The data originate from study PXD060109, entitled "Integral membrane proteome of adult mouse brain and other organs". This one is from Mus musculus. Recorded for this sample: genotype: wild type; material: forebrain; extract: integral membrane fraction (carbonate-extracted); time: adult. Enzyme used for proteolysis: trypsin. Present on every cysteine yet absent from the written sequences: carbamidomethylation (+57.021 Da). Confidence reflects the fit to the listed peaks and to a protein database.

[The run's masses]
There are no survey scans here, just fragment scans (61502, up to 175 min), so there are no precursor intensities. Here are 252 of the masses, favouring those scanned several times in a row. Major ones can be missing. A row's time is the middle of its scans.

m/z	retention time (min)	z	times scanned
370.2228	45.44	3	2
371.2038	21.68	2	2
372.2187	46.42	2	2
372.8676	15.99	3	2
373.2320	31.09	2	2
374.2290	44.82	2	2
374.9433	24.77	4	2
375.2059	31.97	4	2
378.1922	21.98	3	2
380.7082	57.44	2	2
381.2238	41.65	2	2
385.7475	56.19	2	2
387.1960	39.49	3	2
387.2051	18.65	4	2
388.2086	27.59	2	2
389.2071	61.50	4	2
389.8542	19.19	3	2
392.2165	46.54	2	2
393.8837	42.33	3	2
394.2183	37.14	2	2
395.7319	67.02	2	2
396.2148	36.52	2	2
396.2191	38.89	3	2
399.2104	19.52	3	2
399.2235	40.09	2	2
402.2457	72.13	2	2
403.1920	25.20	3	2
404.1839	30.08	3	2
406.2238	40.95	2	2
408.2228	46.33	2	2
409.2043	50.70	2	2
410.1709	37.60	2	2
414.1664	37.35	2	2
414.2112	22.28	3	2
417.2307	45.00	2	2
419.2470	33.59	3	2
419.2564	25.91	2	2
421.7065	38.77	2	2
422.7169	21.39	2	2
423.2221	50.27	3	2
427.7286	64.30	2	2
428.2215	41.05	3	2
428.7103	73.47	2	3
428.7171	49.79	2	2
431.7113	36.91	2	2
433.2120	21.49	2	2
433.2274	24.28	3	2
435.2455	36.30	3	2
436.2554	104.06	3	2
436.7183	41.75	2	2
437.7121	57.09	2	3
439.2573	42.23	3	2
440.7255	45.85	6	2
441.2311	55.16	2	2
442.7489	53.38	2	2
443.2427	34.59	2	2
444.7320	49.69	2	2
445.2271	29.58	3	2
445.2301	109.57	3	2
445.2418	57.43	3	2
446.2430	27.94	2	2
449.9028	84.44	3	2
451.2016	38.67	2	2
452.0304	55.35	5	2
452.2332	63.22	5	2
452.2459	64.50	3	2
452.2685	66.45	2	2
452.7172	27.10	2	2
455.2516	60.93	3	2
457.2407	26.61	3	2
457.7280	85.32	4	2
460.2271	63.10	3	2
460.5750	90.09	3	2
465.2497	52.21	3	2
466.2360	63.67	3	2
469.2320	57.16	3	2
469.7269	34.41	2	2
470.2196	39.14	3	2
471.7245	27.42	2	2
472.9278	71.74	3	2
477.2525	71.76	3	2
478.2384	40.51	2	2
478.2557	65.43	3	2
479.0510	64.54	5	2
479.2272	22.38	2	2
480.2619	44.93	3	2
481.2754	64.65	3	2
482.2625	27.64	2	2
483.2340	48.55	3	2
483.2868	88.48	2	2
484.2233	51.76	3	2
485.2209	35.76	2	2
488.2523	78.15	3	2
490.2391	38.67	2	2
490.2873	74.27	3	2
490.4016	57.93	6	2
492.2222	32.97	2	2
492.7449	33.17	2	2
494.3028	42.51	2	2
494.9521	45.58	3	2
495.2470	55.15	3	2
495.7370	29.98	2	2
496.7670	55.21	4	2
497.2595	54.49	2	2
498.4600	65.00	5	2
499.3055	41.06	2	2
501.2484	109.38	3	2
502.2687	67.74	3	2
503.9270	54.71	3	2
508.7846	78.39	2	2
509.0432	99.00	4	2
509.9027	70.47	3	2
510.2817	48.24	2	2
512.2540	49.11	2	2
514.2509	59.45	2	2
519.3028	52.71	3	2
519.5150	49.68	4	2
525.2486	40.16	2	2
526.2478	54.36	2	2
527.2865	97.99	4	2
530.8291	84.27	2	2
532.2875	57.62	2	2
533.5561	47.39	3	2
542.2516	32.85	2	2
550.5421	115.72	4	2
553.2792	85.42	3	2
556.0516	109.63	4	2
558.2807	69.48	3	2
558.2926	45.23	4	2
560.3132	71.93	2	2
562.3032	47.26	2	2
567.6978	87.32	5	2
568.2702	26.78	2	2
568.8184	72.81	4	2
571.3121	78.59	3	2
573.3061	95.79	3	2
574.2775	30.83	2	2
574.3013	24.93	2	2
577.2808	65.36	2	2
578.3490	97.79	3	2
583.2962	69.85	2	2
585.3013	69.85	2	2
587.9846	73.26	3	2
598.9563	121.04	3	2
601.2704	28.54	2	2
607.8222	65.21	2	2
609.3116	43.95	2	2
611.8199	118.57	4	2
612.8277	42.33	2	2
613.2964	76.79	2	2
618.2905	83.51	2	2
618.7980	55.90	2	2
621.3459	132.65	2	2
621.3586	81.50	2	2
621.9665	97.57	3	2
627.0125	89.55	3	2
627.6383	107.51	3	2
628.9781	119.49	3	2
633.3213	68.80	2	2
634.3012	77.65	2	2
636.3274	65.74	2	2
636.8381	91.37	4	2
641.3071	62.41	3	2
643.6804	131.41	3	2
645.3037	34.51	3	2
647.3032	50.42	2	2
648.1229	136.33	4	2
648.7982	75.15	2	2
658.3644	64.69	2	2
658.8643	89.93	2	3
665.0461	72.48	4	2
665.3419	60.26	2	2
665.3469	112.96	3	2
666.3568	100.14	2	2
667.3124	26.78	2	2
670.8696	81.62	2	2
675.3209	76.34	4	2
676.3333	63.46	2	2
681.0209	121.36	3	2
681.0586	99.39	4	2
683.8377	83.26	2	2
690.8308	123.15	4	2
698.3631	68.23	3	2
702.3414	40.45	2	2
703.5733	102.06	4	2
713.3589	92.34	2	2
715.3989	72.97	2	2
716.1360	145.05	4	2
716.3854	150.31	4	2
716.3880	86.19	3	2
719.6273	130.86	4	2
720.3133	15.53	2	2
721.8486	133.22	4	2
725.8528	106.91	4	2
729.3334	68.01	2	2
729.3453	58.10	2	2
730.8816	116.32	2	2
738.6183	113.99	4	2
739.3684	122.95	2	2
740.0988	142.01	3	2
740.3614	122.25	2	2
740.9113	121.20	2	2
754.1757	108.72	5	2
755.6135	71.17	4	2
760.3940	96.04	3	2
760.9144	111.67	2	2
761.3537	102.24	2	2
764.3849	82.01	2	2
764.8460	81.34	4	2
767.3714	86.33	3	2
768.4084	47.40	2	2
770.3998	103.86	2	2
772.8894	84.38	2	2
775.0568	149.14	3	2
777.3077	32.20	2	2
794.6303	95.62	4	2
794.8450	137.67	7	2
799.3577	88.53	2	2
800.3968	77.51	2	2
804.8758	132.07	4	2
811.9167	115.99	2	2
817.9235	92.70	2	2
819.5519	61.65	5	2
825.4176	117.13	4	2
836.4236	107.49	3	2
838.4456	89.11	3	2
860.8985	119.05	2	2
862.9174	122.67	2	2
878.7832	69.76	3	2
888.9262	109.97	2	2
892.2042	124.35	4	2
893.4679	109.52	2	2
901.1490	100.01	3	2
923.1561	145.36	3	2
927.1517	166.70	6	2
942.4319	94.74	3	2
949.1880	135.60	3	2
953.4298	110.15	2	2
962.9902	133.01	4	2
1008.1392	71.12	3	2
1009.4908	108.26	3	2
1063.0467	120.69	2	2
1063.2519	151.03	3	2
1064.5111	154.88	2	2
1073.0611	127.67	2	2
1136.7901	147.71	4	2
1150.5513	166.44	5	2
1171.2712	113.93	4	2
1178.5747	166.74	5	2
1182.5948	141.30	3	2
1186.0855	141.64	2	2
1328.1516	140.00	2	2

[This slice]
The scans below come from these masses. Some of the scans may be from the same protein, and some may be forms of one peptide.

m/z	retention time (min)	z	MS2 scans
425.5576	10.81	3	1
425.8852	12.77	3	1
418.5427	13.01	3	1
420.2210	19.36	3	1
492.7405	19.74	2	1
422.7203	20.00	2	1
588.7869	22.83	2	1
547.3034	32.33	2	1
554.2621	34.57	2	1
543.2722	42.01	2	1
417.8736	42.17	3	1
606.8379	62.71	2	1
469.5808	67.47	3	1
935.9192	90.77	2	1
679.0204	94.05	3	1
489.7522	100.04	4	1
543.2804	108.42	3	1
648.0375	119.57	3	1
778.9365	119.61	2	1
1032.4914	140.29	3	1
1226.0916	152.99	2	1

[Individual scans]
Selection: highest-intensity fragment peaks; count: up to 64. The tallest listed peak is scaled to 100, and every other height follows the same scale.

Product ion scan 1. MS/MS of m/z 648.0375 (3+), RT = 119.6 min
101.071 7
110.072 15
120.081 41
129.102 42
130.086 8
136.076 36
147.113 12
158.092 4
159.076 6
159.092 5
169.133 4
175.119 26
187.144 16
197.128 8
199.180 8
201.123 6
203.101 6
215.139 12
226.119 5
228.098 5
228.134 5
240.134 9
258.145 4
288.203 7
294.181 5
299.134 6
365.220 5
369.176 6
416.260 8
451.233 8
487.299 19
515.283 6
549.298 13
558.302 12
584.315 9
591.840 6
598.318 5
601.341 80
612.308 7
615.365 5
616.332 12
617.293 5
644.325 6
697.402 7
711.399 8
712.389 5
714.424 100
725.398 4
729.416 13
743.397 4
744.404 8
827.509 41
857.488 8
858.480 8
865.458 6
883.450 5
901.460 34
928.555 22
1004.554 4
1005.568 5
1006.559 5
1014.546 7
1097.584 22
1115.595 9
Best hit: ASVKETIGDLTILNAQLR, very high, 99%
Ion assignments: {"y1": 175.119, "y2": 288.203, "y3": 416.260, "y4": 487.299, "y5": 601.341, "y6": 714.424, "y7": 827.509, "y8": 928.555, "b2": 159.076, "b3": 258.145, "b5": 515.283, "b6": 616.332, "b7": 729.416, "b9": 901.460, "b9 2+": 451.233, "b10": 1014.546, "b11": 1115.595, "b11 2+": 558.302, "y1-NH3": 158.092, "y5-NH3": 584.315, "y6-NH3": 697.402, "b3-H2O": 240.134, "b6-H2O": 598.318, "b7-H2O": 711.399, "b7-NH3": 712.389, "b9-H2O": 883.450, "b11-H2O": 1097.584, "b11-H2O 2+": 549.298, "int TI-CO": 187.144, "int TI-H2O": 197.128, "int TI": 215.139, "int LN": 228.134, "Q immonium": 101.071}

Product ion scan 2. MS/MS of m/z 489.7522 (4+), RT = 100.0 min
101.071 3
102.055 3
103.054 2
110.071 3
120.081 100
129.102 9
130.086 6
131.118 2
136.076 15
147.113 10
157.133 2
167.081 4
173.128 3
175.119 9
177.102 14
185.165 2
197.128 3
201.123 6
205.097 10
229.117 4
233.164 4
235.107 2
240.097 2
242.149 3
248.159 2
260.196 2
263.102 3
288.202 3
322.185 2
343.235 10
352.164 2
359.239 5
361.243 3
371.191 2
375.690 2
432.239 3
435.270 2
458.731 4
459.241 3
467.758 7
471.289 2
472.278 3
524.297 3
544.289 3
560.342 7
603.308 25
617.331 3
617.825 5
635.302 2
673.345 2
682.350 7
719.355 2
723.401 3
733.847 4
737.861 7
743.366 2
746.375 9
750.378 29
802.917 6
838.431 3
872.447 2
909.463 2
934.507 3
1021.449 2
Best hit: FGFLQEFSKEERDPVK, very high, 99%
Ion assignments: {"y1": 147.113, "y3": 343.235, "y7": 872.447, "y9 2+": 544.289, "y10 2+": 617.825, "y11 2+": 682.350, "y12 2+": 746.375, "y13 2+": 802.917, "b2": 205.097, "b3": 352.164, "y1-H2O": 129.102, "y1-NH3": 130.086, "y11-H2O 2+": 673.345, "y12-NH3 2+": 737.861, "a2": 177.102, "int PV": 197.128, "int FS": 235.107, "int LQ": 242.149, "int LQE": 371.191, "Q immonium": 101.071, "E immonium": 102.055, "F immonium": 120.081}
Looks chimeric with: KHQVLEQALADYAQTIK/4 at m/z 489.77, with y2 260.196, y3 361.243, y5 560.342, y6 723.401, y7 838.431, y8 909.463, b8 934.507

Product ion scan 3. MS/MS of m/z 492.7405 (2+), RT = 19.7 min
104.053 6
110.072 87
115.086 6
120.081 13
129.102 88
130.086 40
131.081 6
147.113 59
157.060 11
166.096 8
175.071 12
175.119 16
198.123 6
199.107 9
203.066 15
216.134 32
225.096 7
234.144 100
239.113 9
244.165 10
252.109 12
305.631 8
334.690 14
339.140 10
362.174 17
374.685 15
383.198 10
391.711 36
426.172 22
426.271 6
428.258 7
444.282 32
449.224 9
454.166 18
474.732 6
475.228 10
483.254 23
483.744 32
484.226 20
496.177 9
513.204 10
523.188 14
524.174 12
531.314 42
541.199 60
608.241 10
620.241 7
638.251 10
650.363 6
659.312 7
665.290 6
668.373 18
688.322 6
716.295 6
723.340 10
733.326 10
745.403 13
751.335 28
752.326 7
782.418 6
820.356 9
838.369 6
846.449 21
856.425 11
Best hit: HDSNSPISK, moderate, 75%; alternatively anything else, very low, 25%
Ion assignments: {"y1": 147.113, "y2": 234.144, "y4": 444.282, "y5": 531.314, "b4": 454.166, "b5": 541.199, "b6": 638.251, "b7": 751.335, "b8": 838.369, "y1-H2O": 129.102, "y1-NH3": 130.086, "y2-H2O": 216.134, "y4-H2O": 426.271, "b5-H2O": 523.188, "b5-NH3": 524.174, "b6-H2O": 620.241, "b7-H2O": 733.326, "b8-H2O": 820.356, "a2": 225.096, "a4": 426.172, "a5": 513.204, "a7": 723.340, "prec-NH3 2+": 484.226, "int DS-CO": 175.071, "int DS": 203.066, "H immonium": 110.072}

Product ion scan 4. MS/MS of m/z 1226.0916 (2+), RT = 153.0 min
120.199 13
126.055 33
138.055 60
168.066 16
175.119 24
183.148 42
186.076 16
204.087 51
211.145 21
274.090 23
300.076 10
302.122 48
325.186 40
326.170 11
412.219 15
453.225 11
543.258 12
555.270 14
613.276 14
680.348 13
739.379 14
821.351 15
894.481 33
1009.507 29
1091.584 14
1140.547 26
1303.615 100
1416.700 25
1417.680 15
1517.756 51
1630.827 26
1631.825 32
Best hit: YDPINSMLTIYMDTLNIFMR, very high, 99%
Ion assignments: {"y1": 175.119, "y3": 453.225, "y5": 680.348, "y7": 894.481, "y8": 1009.507, "y9": 1140.547, "y10": 1303.615, "y11": 1416.700, "y12": 1517.756, "y13": 1630.827, "b7": 821.351, "int PI-CO": 183.148, "int PI": 211.145, "int PIN": 325.186, "int DPI": 326.170, "int PINS": 412.219, "int PINSM": 543.258, "y13 M+1": 1631.825}

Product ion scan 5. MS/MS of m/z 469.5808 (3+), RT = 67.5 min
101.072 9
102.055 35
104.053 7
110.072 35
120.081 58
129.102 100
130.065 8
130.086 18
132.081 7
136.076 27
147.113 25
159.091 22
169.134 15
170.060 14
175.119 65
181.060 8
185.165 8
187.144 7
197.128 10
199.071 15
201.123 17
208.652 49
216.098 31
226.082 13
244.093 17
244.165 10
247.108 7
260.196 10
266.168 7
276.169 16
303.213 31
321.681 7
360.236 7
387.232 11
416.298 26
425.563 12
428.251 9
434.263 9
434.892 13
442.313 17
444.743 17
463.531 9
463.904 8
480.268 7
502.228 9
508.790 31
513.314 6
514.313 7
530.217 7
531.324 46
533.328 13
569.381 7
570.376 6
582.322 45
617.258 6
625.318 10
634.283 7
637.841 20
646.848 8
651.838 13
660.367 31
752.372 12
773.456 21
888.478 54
Best hit: NEFKDLEDIKR, very high, 99%
Ion assignments: {"y1": 175.119, "y2": 303.213, "y3": 416.298, "y3 2+": 208.652, "y4": 531.324, "y4 2+": 266.168, "y5": 660.367, "y6": 773.456, "y6 2+": 387.232, "y7": 888.478, "y7 2+": 444.743, "y8 2+": 508.790, "y9 2+": 582.322, "y10 2+": 646.848, "b2": 244.093, "b5": 634.283, "y4-H2O": 513.314, "y5-H2O 2+": 321.681, "y10-H2O 2+": 637.841, "b2-H2O": 226.082, "b4-NH3": 502.228, "b5-NH3": 617.258, "a2": 216.098, "prec-NH3 3+": 463.904, "int FK": 276.169, "E immonium": 102.055, "F immonium": 120.081}

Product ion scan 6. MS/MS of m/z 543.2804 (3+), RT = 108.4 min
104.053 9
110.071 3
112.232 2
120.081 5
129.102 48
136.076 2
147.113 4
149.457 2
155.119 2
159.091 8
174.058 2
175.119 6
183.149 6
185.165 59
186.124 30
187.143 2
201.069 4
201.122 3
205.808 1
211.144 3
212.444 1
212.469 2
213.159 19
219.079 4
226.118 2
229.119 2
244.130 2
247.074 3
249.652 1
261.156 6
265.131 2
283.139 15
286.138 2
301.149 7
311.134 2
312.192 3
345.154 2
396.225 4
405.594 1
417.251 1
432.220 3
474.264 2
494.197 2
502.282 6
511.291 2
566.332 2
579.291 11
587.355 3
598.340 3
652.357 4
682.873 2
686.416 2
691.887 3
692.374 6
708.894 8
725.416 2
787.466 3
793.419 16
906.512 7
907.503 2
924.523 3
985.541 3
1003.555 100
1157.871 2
Best hit: MDWGTLHTVIGGVNK, high, 90%
Ion assignments: {"y1": 147.113, "y2": 261.156, "y4": 417.251, "y5": 474.264, "y6": 587.355, "y7": 686.416, "y8": 787.466, "y9": 924.523, "y12 2+": 598.340, "b2": 247.074, "y1-H2O": 129.102, "y2-NH3": 244.130, "y9-H2O": 906.512, "y9-NH3": 907.503, "y13-NH3 2+": 682.873, "a2": 219.079, "M immonium": 104.053, "H immonium": 110.071, "W immonium": 159.091}

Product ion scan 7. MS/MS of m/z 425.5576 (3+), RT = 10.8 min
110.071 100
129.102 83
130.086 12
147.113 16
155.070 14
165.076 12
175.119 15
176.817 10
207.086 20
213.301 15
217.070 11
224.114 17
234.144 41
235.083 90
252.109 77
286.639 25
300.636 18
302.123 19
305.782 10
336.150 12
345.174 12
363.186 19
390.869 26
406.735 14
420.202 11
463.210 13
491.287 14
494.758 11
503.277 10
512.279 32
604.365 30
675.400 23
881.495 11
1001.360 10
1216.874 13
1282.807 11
Best hit: NHPNHALKESK, very high, 99%
Ion assignments: {"y1": 147.113, "y2": 234.144, "y3": 363.186, "y4": 491.287, "y5": 604.365, "y6": 675.400, "y7 2+": 406.735, "y9 2+": 512.279, "b2": 252.109, "b4": 463.210, "b5 2+": 300.636, "b6 2+": 336.150, "y1-H2O": 129.102, "y1-NH3": 130.086, "y3-H2O": 345.174, "y9-H2O 2+": 503.277, "b2-NH3": 235.083, "a2": 224.114, "H immonium": 110.071}

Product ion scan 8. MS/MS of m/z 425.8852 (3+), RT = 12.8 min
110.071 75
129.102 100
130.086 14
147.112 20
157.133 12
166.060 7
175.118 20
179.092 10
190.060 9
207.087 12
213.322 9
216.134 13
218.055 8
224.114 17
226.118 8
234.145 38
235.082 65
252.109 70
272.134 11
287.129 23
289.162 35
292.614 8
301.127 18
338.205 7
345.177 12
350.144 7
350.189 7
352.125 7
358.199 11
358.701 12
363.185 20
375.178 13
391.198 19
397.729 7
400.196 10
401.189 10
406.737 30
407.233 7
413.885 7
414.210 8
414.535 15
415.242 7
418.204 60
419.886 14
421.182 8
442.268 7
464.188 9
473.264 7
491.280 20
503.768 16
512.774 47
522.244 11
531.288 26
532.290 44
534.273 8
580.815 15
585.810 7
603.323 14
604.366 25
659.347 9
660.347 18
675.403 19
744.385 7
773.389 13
Relative to scan 7, this peptide measures about 0.98 Da heavier. The peaks in common include that scan's b2, y1, y2, y3, y4, y5, y6 and y7 2+. Moved by the same mass, divided by the ion's charge: scan 7's b4 to 464.188, b5 2+ to 301.127, y9 2+ to 512.774.
Best hit: NHPN(deam)HALKESK, high, 95%
Ion assignments: {"y1": 147.112, "y2": 234.145, "y3": 363.185, "y4": 491.280, "y5": 604.366, "y6": 675.403, "y6 2+": 338.205, "y7 2+": 406.737, "y9 2+": 512.774, "b2": 252.109, "b4": 464.188, "b5 2+": 301.127, "y1-H2O": 129.102, "y1-NH3": 130.086, "y2-H2O": 216.134, "y3-H2O": 345.177, "y4-H2O": 473.264, "y7-H2O 2+": 397.729, "y9-H2O 2+": 503.768, "b2-NH3": 235.082, "b5-NH3 2+": 292.614, "a2": 224.114, "prec-H2O 3+": 419.886, "int HPN(deam)": 350.144, "int PN(deam)HA": 421.182, "int ALKE": 442.268, "H immonium": 110.071}

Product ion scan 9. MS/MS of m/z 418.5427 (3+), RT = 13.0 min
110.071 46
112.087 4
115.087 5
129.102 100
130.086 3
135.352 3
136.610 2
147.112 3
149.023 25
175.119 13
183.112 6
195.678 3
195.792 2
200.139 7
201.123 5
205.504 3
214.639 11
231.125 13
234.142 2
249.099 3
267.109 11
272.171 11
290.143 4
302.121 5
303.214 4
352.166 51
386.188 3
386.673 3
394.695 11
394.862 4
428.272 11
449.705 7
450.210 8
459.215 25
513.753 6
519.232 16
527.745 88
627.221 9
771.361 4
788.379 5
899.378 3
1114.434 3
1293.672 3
Best hit: AKHENMDRPR, very high, 99%
Ion assignments: {"y1": 175.119, "y2": 272.171, "y3": 428.272, "y3 2+": 214.639, "y6": 788.379, "y6 2+": 394.695, "y7 2+": 459.215, "y8 2+": 527.745, "y8 3+": 352.166, "y9 3+": 394.862, "b2": 200.139, "y6-NH3": 771.361, "y7-H2O 2+": 450.210, "y8-NH3 2+": 519.232, "b2-NH3": 183.112, "int HE-H2O": 249.099, "int HE": 267.109, "H immonium": 110.071, "R-NH3 immonium": 112.087}

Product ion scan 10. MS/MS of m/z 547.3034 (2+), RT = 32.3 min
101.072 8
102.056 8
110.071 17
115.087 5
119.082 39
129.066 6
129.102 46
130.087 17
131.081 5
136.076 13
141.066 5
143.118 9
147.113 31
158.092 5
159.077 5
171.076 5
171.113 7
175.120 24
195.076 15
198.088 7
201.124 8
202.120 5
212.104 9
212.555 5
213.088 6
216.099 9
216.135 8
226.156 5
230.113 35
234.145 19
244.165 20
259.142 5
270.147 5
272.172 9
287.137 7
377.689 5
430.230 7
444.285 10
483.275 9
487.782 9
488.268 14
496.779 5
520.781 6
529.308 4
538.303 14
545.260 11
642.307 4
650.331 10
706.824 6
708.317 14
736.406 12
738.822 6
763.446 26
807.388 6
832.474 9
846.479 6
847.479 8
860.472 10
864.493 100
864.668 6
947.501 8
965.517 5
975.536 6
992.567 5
Best hit: TQTYRPLSK, very high, 99%
Ion assignments: {"y1": 147.113, "y2": 234.145, "y4": 444.285, "y6": 763.446, "y7": 864.493, "y8": 992.567, "y8 2+": 496.779, "b2": 230.113, "b5": 650.331, "b7": 860.472, "b8": 947.501, "y1-H2O": 129.102, "y1-NH3": 130.087, "y2-H2O": 216.135, "y7-H2O": 846.479, "y7-NH3": 847.479, "y8-NH3": 975.536, "y8-H2O 2+": 487.782, "y8-NH3 2+": 488.268, "b2-H2O": 212.104, "b2-NH3": 213.088, "a2": 202.120, "a7": 832.474, "prec-H2O 2+": 538.303, "int LS": 201.124, "Q immonium": 101.072, "Y immonium": 136.076}

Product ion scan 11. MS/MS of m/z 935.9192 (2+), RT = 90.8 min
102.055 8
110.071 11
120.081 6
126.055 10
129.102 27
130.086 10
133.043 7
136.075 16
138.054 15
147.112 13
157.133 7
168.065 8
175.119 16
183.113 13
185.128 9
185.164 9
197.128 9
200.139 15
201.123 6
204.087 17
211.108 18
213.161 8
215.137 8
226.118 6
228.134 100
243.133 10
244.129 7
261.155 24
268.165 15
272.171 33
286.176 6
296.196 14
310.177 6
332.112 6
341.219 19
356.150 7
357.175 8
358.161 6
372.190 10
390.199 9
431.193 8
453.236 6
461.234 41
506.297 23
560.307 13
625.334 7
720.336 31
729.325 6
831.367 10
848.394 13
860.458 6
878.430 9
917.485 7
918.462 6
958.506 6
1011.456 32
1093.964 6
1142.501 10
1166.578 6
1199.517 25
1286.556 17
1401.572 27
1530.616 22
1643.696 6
Best hit: LNLEDSGMYQCVAENK, very high, 99%
Ion assignments: {"y1": 147.112, "y2": 261.155, "y3": 390.199, "y4": 461.234, "y5": 560.307, "y6": 720.336, "y7": 848.394, "y8": 1011.456, "y9": 1142.501, "y10": 1199.517, "y11": 1286.556, "y12": 1401.572, "y13": 1530.616, "y14": 1643.696, "b2": 228.134, "b3": 341.219, "y1-H2O": 129.102, "y1-NH3": 130.086, "y2-NH3": 244.129, "y3-H2O": 372.190, "y7-NH3": 831.367, "b2-NH3": 211.108, "b4-NH3": 453.236, "a2": 200.139, "int LE-CO": 215.137, "int LE": 243.133, "int EDS": 332.112, "int NLE": 357.175, "int LED": 358.161, "E immonium": 102.055, "C(cam) immonium": 133.043, "Y immonium": 136.075}

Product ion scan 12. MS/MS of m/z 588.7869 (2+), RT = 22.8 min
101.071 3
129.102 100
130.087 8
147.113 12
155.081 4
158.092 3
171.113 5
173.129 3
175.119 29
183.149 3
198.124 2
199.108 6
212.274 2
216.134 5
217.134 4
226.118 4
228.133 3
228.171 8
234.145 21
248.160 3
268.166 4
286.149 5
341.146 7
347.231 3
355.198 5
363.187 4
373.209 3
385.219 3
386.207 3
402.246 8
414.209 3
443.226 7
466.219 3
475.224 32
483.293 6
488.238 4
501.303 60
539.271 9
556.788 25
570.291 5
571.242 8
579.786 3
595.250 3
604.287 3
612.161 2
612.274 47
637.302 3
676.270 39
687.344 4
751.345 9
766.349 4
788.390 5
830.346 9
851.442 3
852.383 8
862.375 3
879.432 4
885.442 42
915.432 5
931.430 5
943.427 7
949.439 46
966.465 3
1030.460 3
Best hit: RQEM(ox)DPGLSK, very high, 99%
Ion assignments: {"y1": 147.113, "y2": 234.145, "y3": 347.231, "y5": 501.303, "b3": 414.209, "b5": 676.270, "b7": 830.346, "b8": 943.427, "b9": 1030.460, "y1-H2O": 129.102, "y1-NH3": 130.087, "y2-H2O": 216.134, "y5-H2O": 483.293, "b5-CH4SO": 612.274, "b7-CH4SO": 766.349, "b8-CH4SO": 879.432, "b9-CH4SO": 966.465, "a8": 915.432, "prec-CH4SO 2+": 556.788, "prec-H2O 2+": 579.786, "int PGL": 268.166, "int PGLS": 355.198, "Q immonium": 101.071}

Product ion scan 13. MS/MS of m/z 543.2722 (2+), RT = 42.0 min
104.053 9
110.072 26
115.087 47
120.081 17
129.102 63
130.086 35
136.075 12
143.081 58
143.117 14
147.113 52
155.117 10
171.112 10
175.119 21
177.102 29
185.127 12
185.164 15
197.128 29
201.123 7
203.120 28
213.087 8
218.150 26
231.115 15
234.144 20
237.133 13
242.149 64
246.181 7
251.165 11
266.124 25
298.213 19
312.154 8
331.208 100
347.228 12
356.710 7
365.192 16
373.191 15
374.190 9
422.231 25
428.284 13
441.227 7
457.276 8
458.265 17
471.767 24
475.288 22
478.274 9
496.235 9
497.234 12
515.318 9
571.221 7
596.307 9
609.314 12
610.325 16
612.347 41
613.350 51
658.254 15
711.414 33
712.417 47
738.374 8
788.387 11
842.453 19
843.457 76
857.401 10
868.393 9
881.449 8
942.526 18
Best hit: GFDNHSPIAK, very high, 99%
Ion assignments: {"y1": 147.113, "y2": 218.150, "y4": 428.284, "y5": 515.318, "y8": 881.449, "y8 2+": 441.227, "b5": 571.221, "b6": 658.254, "b8": 868.393, "y1-H2O": 129.102, "y1-NH3": 130.086, "y2-NH3": 201.123, "a2": 177.102, "H immonium": 110.072, "F immonium": 120.081}
Looks chimeric with: AAVMVHQLSK/2 at m/z 542.30, with b2 143.081, y2 234.144, b3 242.149, y3 347.228, b4 373.191, y4 475.288, b6 609.314, y5 612.347, y6 711.414, y7 842.453

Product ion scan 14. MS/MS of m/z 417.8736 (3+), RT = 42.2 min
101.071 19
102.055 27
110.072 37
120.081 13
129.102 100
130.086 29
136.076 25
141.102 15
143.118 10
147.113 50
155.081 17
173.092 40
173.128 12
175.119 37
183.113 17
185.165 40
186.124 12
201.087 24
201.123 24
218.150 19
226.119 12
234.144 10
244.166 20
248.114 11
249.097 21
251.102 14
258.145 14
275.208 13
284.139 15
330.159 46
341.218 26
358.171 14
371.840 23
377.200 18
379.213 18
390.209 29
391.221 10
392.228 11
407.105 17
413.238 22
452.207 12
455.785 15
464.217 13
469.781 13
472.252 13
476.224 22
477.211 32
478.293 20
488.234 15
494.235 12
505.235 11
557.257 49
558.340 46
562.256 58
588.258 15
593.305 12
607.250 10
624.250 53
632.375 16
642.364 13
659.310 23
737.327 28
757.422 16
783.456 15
Best hit: QHLDVPGDSQR, very high, 99%
Ion assignments: {"y1": 175.119, "y3": 390.209, "y4": 505.235, "y5": 562.256, "y6": 659.310, "y6 2+": 330.159, "b4": 494.235, "b5": 593.305, "b2-H2O": 248.114, "b2-NH3": 249.097, "b4-H2O": 476.224, "b4-NH3": 477.211, "a1": 101.071, "H immonium": 110.072}

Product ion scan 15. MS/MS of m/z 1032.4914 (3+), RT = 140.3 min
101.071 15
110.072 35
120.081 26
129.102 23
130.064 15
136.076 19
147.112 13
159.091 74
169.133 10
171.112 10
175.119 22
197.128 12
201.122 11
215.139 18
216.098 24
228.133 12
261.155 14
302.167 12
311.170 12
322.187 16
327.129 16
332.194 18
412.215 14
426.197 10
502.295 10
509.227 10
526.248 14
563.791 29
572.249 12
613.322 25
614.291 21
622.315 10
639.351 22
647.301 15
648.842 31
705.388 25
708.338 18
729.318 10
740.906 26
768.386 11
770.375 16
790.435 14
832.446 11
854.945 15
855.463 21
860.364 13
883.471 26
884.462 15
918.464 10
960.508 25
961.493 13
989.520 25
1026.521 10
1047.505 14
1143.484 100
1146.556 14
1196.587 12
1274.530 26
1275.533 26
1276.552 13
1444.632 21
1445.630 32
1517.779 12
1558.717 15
Best hit: TNPVNIEGNAETAQVLGLMPWMDYEFR, high, 90%
Ion assignments: {"y1": 175.119, "y2": 322.187, "y4": 614.291, "y5": 729.318, "y6": 860.364, "y8": 1143.484, "y8 2+": 572.249, "y9": 1274.530, "y11": 1444.632, "b2": 216.098, "b4": 412.215, "b6": 639.351, "b7": 768.386, "b6-NH3": 622.315, "int NPV": 311.170, "Q immonium": 101.071, "F immonium": 120.081, "Y immonium": 136.076, "W immonium": 159.091, "y9 M+1": 1275.533, "y11 M+1": 1445.630}

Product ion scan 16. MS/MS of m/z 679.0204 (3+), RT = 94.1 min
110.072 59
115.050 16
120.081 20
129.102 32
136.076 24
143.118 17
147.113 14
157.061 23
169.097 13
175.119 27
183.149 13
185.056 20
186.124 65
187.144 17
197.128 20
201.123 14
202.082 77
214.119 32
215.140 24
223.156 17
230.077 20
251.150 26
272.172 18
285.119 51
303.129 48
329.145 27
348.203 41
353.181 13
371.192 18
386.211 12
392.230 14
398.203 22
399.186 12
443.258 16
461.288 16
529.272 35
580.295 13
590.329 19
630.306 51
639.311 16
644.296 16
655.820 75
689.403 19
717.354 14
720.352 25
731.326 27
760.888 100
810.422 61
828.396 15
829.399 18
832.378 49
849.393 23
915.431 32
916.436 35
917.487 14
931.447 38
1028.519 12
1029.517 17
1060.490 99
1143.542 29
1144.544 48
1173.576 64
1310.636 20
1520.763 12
Best hit: SNTLVPIHIEVTSDEQPR, very high, 99%
Ion assignments: {"y1": 175.119, "y2": 272.172, "y4": 529.272, "y5": 644.296, "y6": 731.326, "y7": 832.378, "y8": 931.447, "y9": 1060.490, "y10": 1173.576, "y11": 1310.636, "y11 2+": 655.820, "y13": 1520.763, "y13 2+": 760.888, "y14 2+": 810.422, "y16 2+": 917.487, "b2": 202.082, "b3": 303.129, "b2-NH3": 185.056, "b3-H2O": 285.119, "b4-H2O": 398.203, "b4-NH3": 399.186, "int TL-CO": 187.144, "int VP": 197.128, "int VT": 201.123, "int TL": 215.140, "int IH-CO": 223.156, "int IH": 251.150, "int PIH": 348.203, "int PIHI": 461.288, "int PIHIE": 590.329, "H immonium": 110.072}
Looks chimeric with: NVDLSTFYQNR/2 at m/z 678.83, with b2 214.119, b3 329.145, b6 630.306, y6 828.396, y7 915.431, y8 1028.519, y9 1143.542

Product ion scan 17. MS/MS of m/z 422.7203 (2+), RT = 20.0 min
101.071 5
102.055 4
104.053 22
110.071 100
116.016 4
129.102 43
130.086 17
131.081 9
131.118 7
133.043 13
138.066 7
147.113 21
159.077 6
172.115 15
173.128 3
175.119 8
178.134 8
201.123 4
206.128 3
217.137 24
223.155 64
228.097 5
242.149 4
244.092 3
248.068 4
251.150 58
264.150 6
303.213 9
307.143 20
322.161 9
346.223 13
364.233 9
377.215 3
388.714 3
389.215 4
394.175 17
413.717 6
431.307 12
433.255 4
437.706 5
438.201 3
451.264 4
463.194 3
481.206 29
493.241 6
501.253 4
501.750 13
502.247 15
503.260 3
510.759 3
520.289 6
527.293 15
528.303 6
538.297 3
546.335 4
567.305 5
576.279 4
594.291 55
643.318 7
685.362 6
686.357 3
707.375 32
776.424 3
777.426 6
Best hit: HLISSCK, very high, 99%
Ion assignments: {"y1": 147.113, "y2": 307.143, "y3": 394.175, "y4": 481.206, "y5": 594.291, "y6": 707.375, "b2": 251.150, "b3": 364.233, "b4": 451.264, "b5": 538.297, "y1-H2O": 129.102, "y1-NH3": 130.086, "y4-H2O": 463.194, "y5-H2O": 576.279, "b3-H2O": 346.223, "b4-H2O": 433.255, "b5-H2O": 520.289, "a2": 223.155, "prec-H2O 2+": 413.717, "int IS-CO": 173.128, "int IS": 201.123, "int SC": 248.068, "H immonium": 110.071, "C(cam) immonium": 133.043}

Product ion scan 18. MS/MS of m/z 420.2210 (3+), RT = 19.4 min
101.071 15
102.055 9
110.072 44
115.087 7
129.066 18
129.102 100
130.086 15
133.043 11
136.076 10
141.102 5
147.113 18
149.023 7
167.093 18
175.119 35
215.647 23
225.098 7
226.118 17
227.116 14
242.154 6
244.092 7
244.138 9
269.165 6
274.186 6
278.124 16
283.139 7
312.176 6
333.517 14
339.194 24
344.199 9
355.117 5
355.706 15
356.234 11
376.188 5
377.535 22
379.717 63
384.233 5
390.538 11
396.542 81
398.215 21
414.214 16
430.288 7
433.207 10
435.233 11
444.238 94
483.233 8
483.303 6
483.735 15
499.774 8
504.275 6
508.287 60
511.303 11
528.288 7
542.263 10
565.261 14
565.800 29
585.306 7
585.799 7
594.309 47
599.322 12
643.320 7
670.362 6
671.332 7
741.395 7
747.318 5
Best hit: AGDKEAAADRVR, very high, 99%
Ion assignments: {"y1": 175.119, "y2": 274.186, "y3": 430.288, "y3 2+": 215.647, "y6 2+": 344.199, "y7 2+": 379.717, "y8 2+": 444.238, "y9 2+": 508.287, "y9 3+": 339.194, "y10 2+": 565.800, "y10 3+": 377.535, "y11 2+": 594.309, "y11 3+": 396.542, "b2": 129.066, "b3": 244.092, "y4-NH3": 528.288, "y5-NH3": 599.322, "y6-NH3": 670.362, "y7-NH3": 741.395, "y8-H2O 2+": 435.233, "y9-NH3 2+": 499.774, "y11-H2O 2+": 585.306, "y11-NH3 2+": 585.799, "b6-NH3 2+": 278.124, "a2": 101.071, "prec-H2O 3+": 414.214, "E immonium": 102.055}

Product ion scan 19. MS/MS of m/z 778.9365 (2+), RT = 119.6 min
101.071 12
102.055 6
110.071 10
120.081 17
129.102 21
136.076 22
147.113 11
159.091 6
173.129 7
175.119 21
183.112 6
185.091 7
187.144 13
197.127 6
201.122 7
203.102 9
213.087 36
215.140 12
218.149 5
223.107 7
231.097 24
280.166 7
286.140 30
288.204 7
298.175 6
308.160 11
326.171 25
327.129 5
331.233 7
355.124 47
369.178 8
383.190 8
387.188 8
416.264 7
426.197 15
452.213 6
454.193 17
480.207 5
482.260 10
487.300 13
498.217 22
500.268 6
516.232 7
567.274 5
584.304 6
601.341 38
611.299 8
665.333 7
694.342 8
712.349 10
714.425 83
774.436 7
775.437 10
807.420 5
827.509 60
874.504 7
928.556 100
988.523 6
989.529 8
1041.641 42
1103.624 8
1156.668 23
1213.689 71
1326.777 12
Against scan 1, the neutral mass is about 385.23 Da lighter. The peaks in common include that scan's y1, y2, y3, y4, y5, y6, y7 and y8. Shifted by that mass: scan 1's b6 to 231.097 (b2 here), b9 to 516.232 (b5 here).
Best hit: ETIGDLTILNAQLR, very high, 99%
Ion assignments: {"y1": 175.119, "y2": 288.204, "y3": 416.264, "y4": 487.300, "y5": 601.341, "y6": 714.425, "y7": 827.509, "y8": 928.556, "y9": 1041.641, "y10": 1156.668, "y11": 1213.689, "y12": 1326.777, "b2": 231.097, "b5": 516.232, "b2-H2O": 213.087, "b3-H2O": 326.171, "b4-H2O": 383.190, "b5-H2O": 498.217, "b6-H2O": 611.299, "b7-H2O": 712.349, "a1": 102.055, "a2": 203.102, "int TI-CO": 187.144, "int TI-H2O": 197.127, "int TI": 215.140, "int IGD": 286.140, "int TIGD": 387.188, "Q immonium": 101.071}

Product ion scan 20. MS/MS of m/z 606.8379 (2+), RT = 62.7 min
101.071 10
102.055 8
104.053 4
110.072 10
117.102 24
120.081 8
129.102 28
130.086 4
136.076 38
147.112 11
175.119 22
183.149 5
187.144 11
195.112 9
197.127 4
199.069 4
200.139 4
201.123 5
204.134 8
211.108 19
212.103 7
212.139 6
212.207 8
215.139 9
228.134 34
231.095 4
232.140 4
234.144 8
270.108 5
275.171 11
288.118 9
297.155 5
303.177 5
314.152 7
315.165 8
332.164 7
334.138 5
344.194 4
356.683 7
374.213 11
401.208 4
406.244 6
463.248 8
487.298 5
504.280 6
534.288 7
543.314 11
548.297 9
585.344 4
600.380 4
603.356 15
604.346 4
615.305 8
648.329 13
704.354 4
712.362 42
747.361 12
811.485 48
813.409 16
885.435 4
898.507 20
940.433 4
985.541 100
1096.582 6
Best hit: VQSSPNLLAAGR, very high, 99%
Ion assignments: {"y1": 175.119, "y2": 232.140, "y3": 303.177, "y4": 374.213, "y5": 487.298, "y6": 600.380, "y8": 811.485, "y8 2+": 406.244, "y9": 898.507, "y10": 985.541, "b2": 228.134, "b3": 315.165, "y11-NH3": 1096.582, "y11-H2O 2+": 548.297, "b2-NH3": 211.108, "b3-H2O": 297.155, "a2": 200.139, "int PN": 212.103, "Q immonium": 101.071}
Looks chimeric with: ADTLTPPEVDR/2 at m/z 607.31, with b3 288.118, y5 615.305, y6 712.362, y7 813.409

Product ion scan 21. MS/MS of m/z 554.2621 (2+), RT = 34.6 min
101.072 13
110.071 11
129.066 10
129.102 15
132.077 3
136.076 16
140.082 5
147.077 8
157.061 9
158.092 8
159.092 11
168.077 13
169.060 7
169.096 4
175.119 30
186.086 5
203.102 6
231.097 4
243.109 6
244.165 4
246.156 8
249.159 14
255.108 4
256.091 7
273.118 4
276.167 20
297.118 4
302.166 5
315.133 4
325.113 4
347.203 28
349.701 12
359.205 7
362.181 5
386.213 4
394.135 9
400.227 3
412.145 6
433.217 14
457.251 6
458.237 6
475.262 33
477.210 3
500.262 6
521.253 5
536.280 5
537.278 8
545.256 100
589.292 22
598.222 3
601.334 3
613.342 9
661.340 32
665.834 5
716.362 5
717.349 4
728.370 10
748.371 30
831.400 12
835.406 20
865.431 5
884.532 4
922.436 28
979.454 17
Best hit: QGSSSWQTAR, very high, 99%
Ion assignments: {"y1": 175.119, "y2": 246.156, "y3": 347.203, "y4": 475.262, "y5": 661.340, "y6": 748.371, "y7": 835.406, "y8": 922.436, "y9": 979.454, "b2": 186.086, "b3": 273.118, "y4-H2O": 457.251, "y4-NH3": 458.237, "b2-H2O": 168.077, "b2-NH3": 169.060, "b3-H2O": 255.108, "b3-NH3": 256.091, "a1": 101.072, "a2": 158.092, "prec-H2O 2+": 545.256, "W immonium": 159.092}

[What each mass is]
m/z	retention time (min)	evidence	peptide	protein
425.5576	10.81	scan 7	NHPNHALKESK	Gjb6
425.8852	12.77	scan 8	NHPN(deam)HALKESK	Gjb6
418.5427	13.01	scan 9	AKHENMDRPR	Sorbs2
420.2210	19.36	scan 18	AGDKEAAADRVR	Cntn2
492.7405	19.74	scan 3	HDSNSPISK (uncertain)	-
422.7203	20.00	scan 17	HLISSCK	Sorbs2
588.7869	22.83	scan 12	RQEM(ox)DPGLSK	Sorbs2
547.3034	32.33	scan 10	TQTYRPLSK	Sorbs2
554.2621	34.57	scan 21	QGSSSWQTAR	Cntn2
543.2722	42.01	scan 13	GFDNHSPIAK	Cntn2
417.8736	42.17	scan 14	QHLDVPGDSQR	Sorbs2
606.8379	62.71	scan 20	VQSSPNLLAAGR	Sorbs2
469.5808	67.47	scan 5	NEFKDLEDIKR	Gjb6
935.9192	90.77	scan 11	LNLEDSGMYQCVAENK	Cntn2
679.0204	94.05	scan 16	SNTLVPIHIEVTSDEQPR	Sorbs2
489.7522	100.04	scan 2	FGFLQEFSKEERDPVK	Cntn2
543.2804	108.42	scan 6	MDWGTLHTVIGGVNK	Gjb6
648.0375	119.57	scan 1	ASVKETIGDLTILNAQLR	Cntn2
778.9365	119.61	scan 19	ETIGDLTILNAQLR	Cntn2
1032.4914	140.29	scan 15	TNPVNIEGNAETAQVLGLMPWMDYEFR	Cntn2
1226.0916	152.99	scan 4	YDPINSMLTIYMDTLNIFMR	Ghitm

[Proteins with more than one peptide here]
- Scans 1, 2, 11, 13, 15, 18, 19 and 21: 8 peptides of Contactin-2 (Cntn2, Q61330). These scans cover residues 131-146, 387-402, 565-582, 633-642, 660-686, 755-764 and 856-867 of its 1040 residues.
- Scans 5, 6, 7 and 8: 3 peptides of Gap junction beta-6 protein (Gjb6, P70689). These scans cover residues 1-15, 113-123 and 230-240 of its 261 residues.
- Scans 9, 10, 12, 14, 16, 17 and 20: 7 peptides of Sorbin and SH3 domain-containing protein 2 (Sorbs2, Q3UTJ2). These scans cover residues 25-36, 228-236, 420-430, 653-670, 731-737 and 756-775 of its 1180 residues.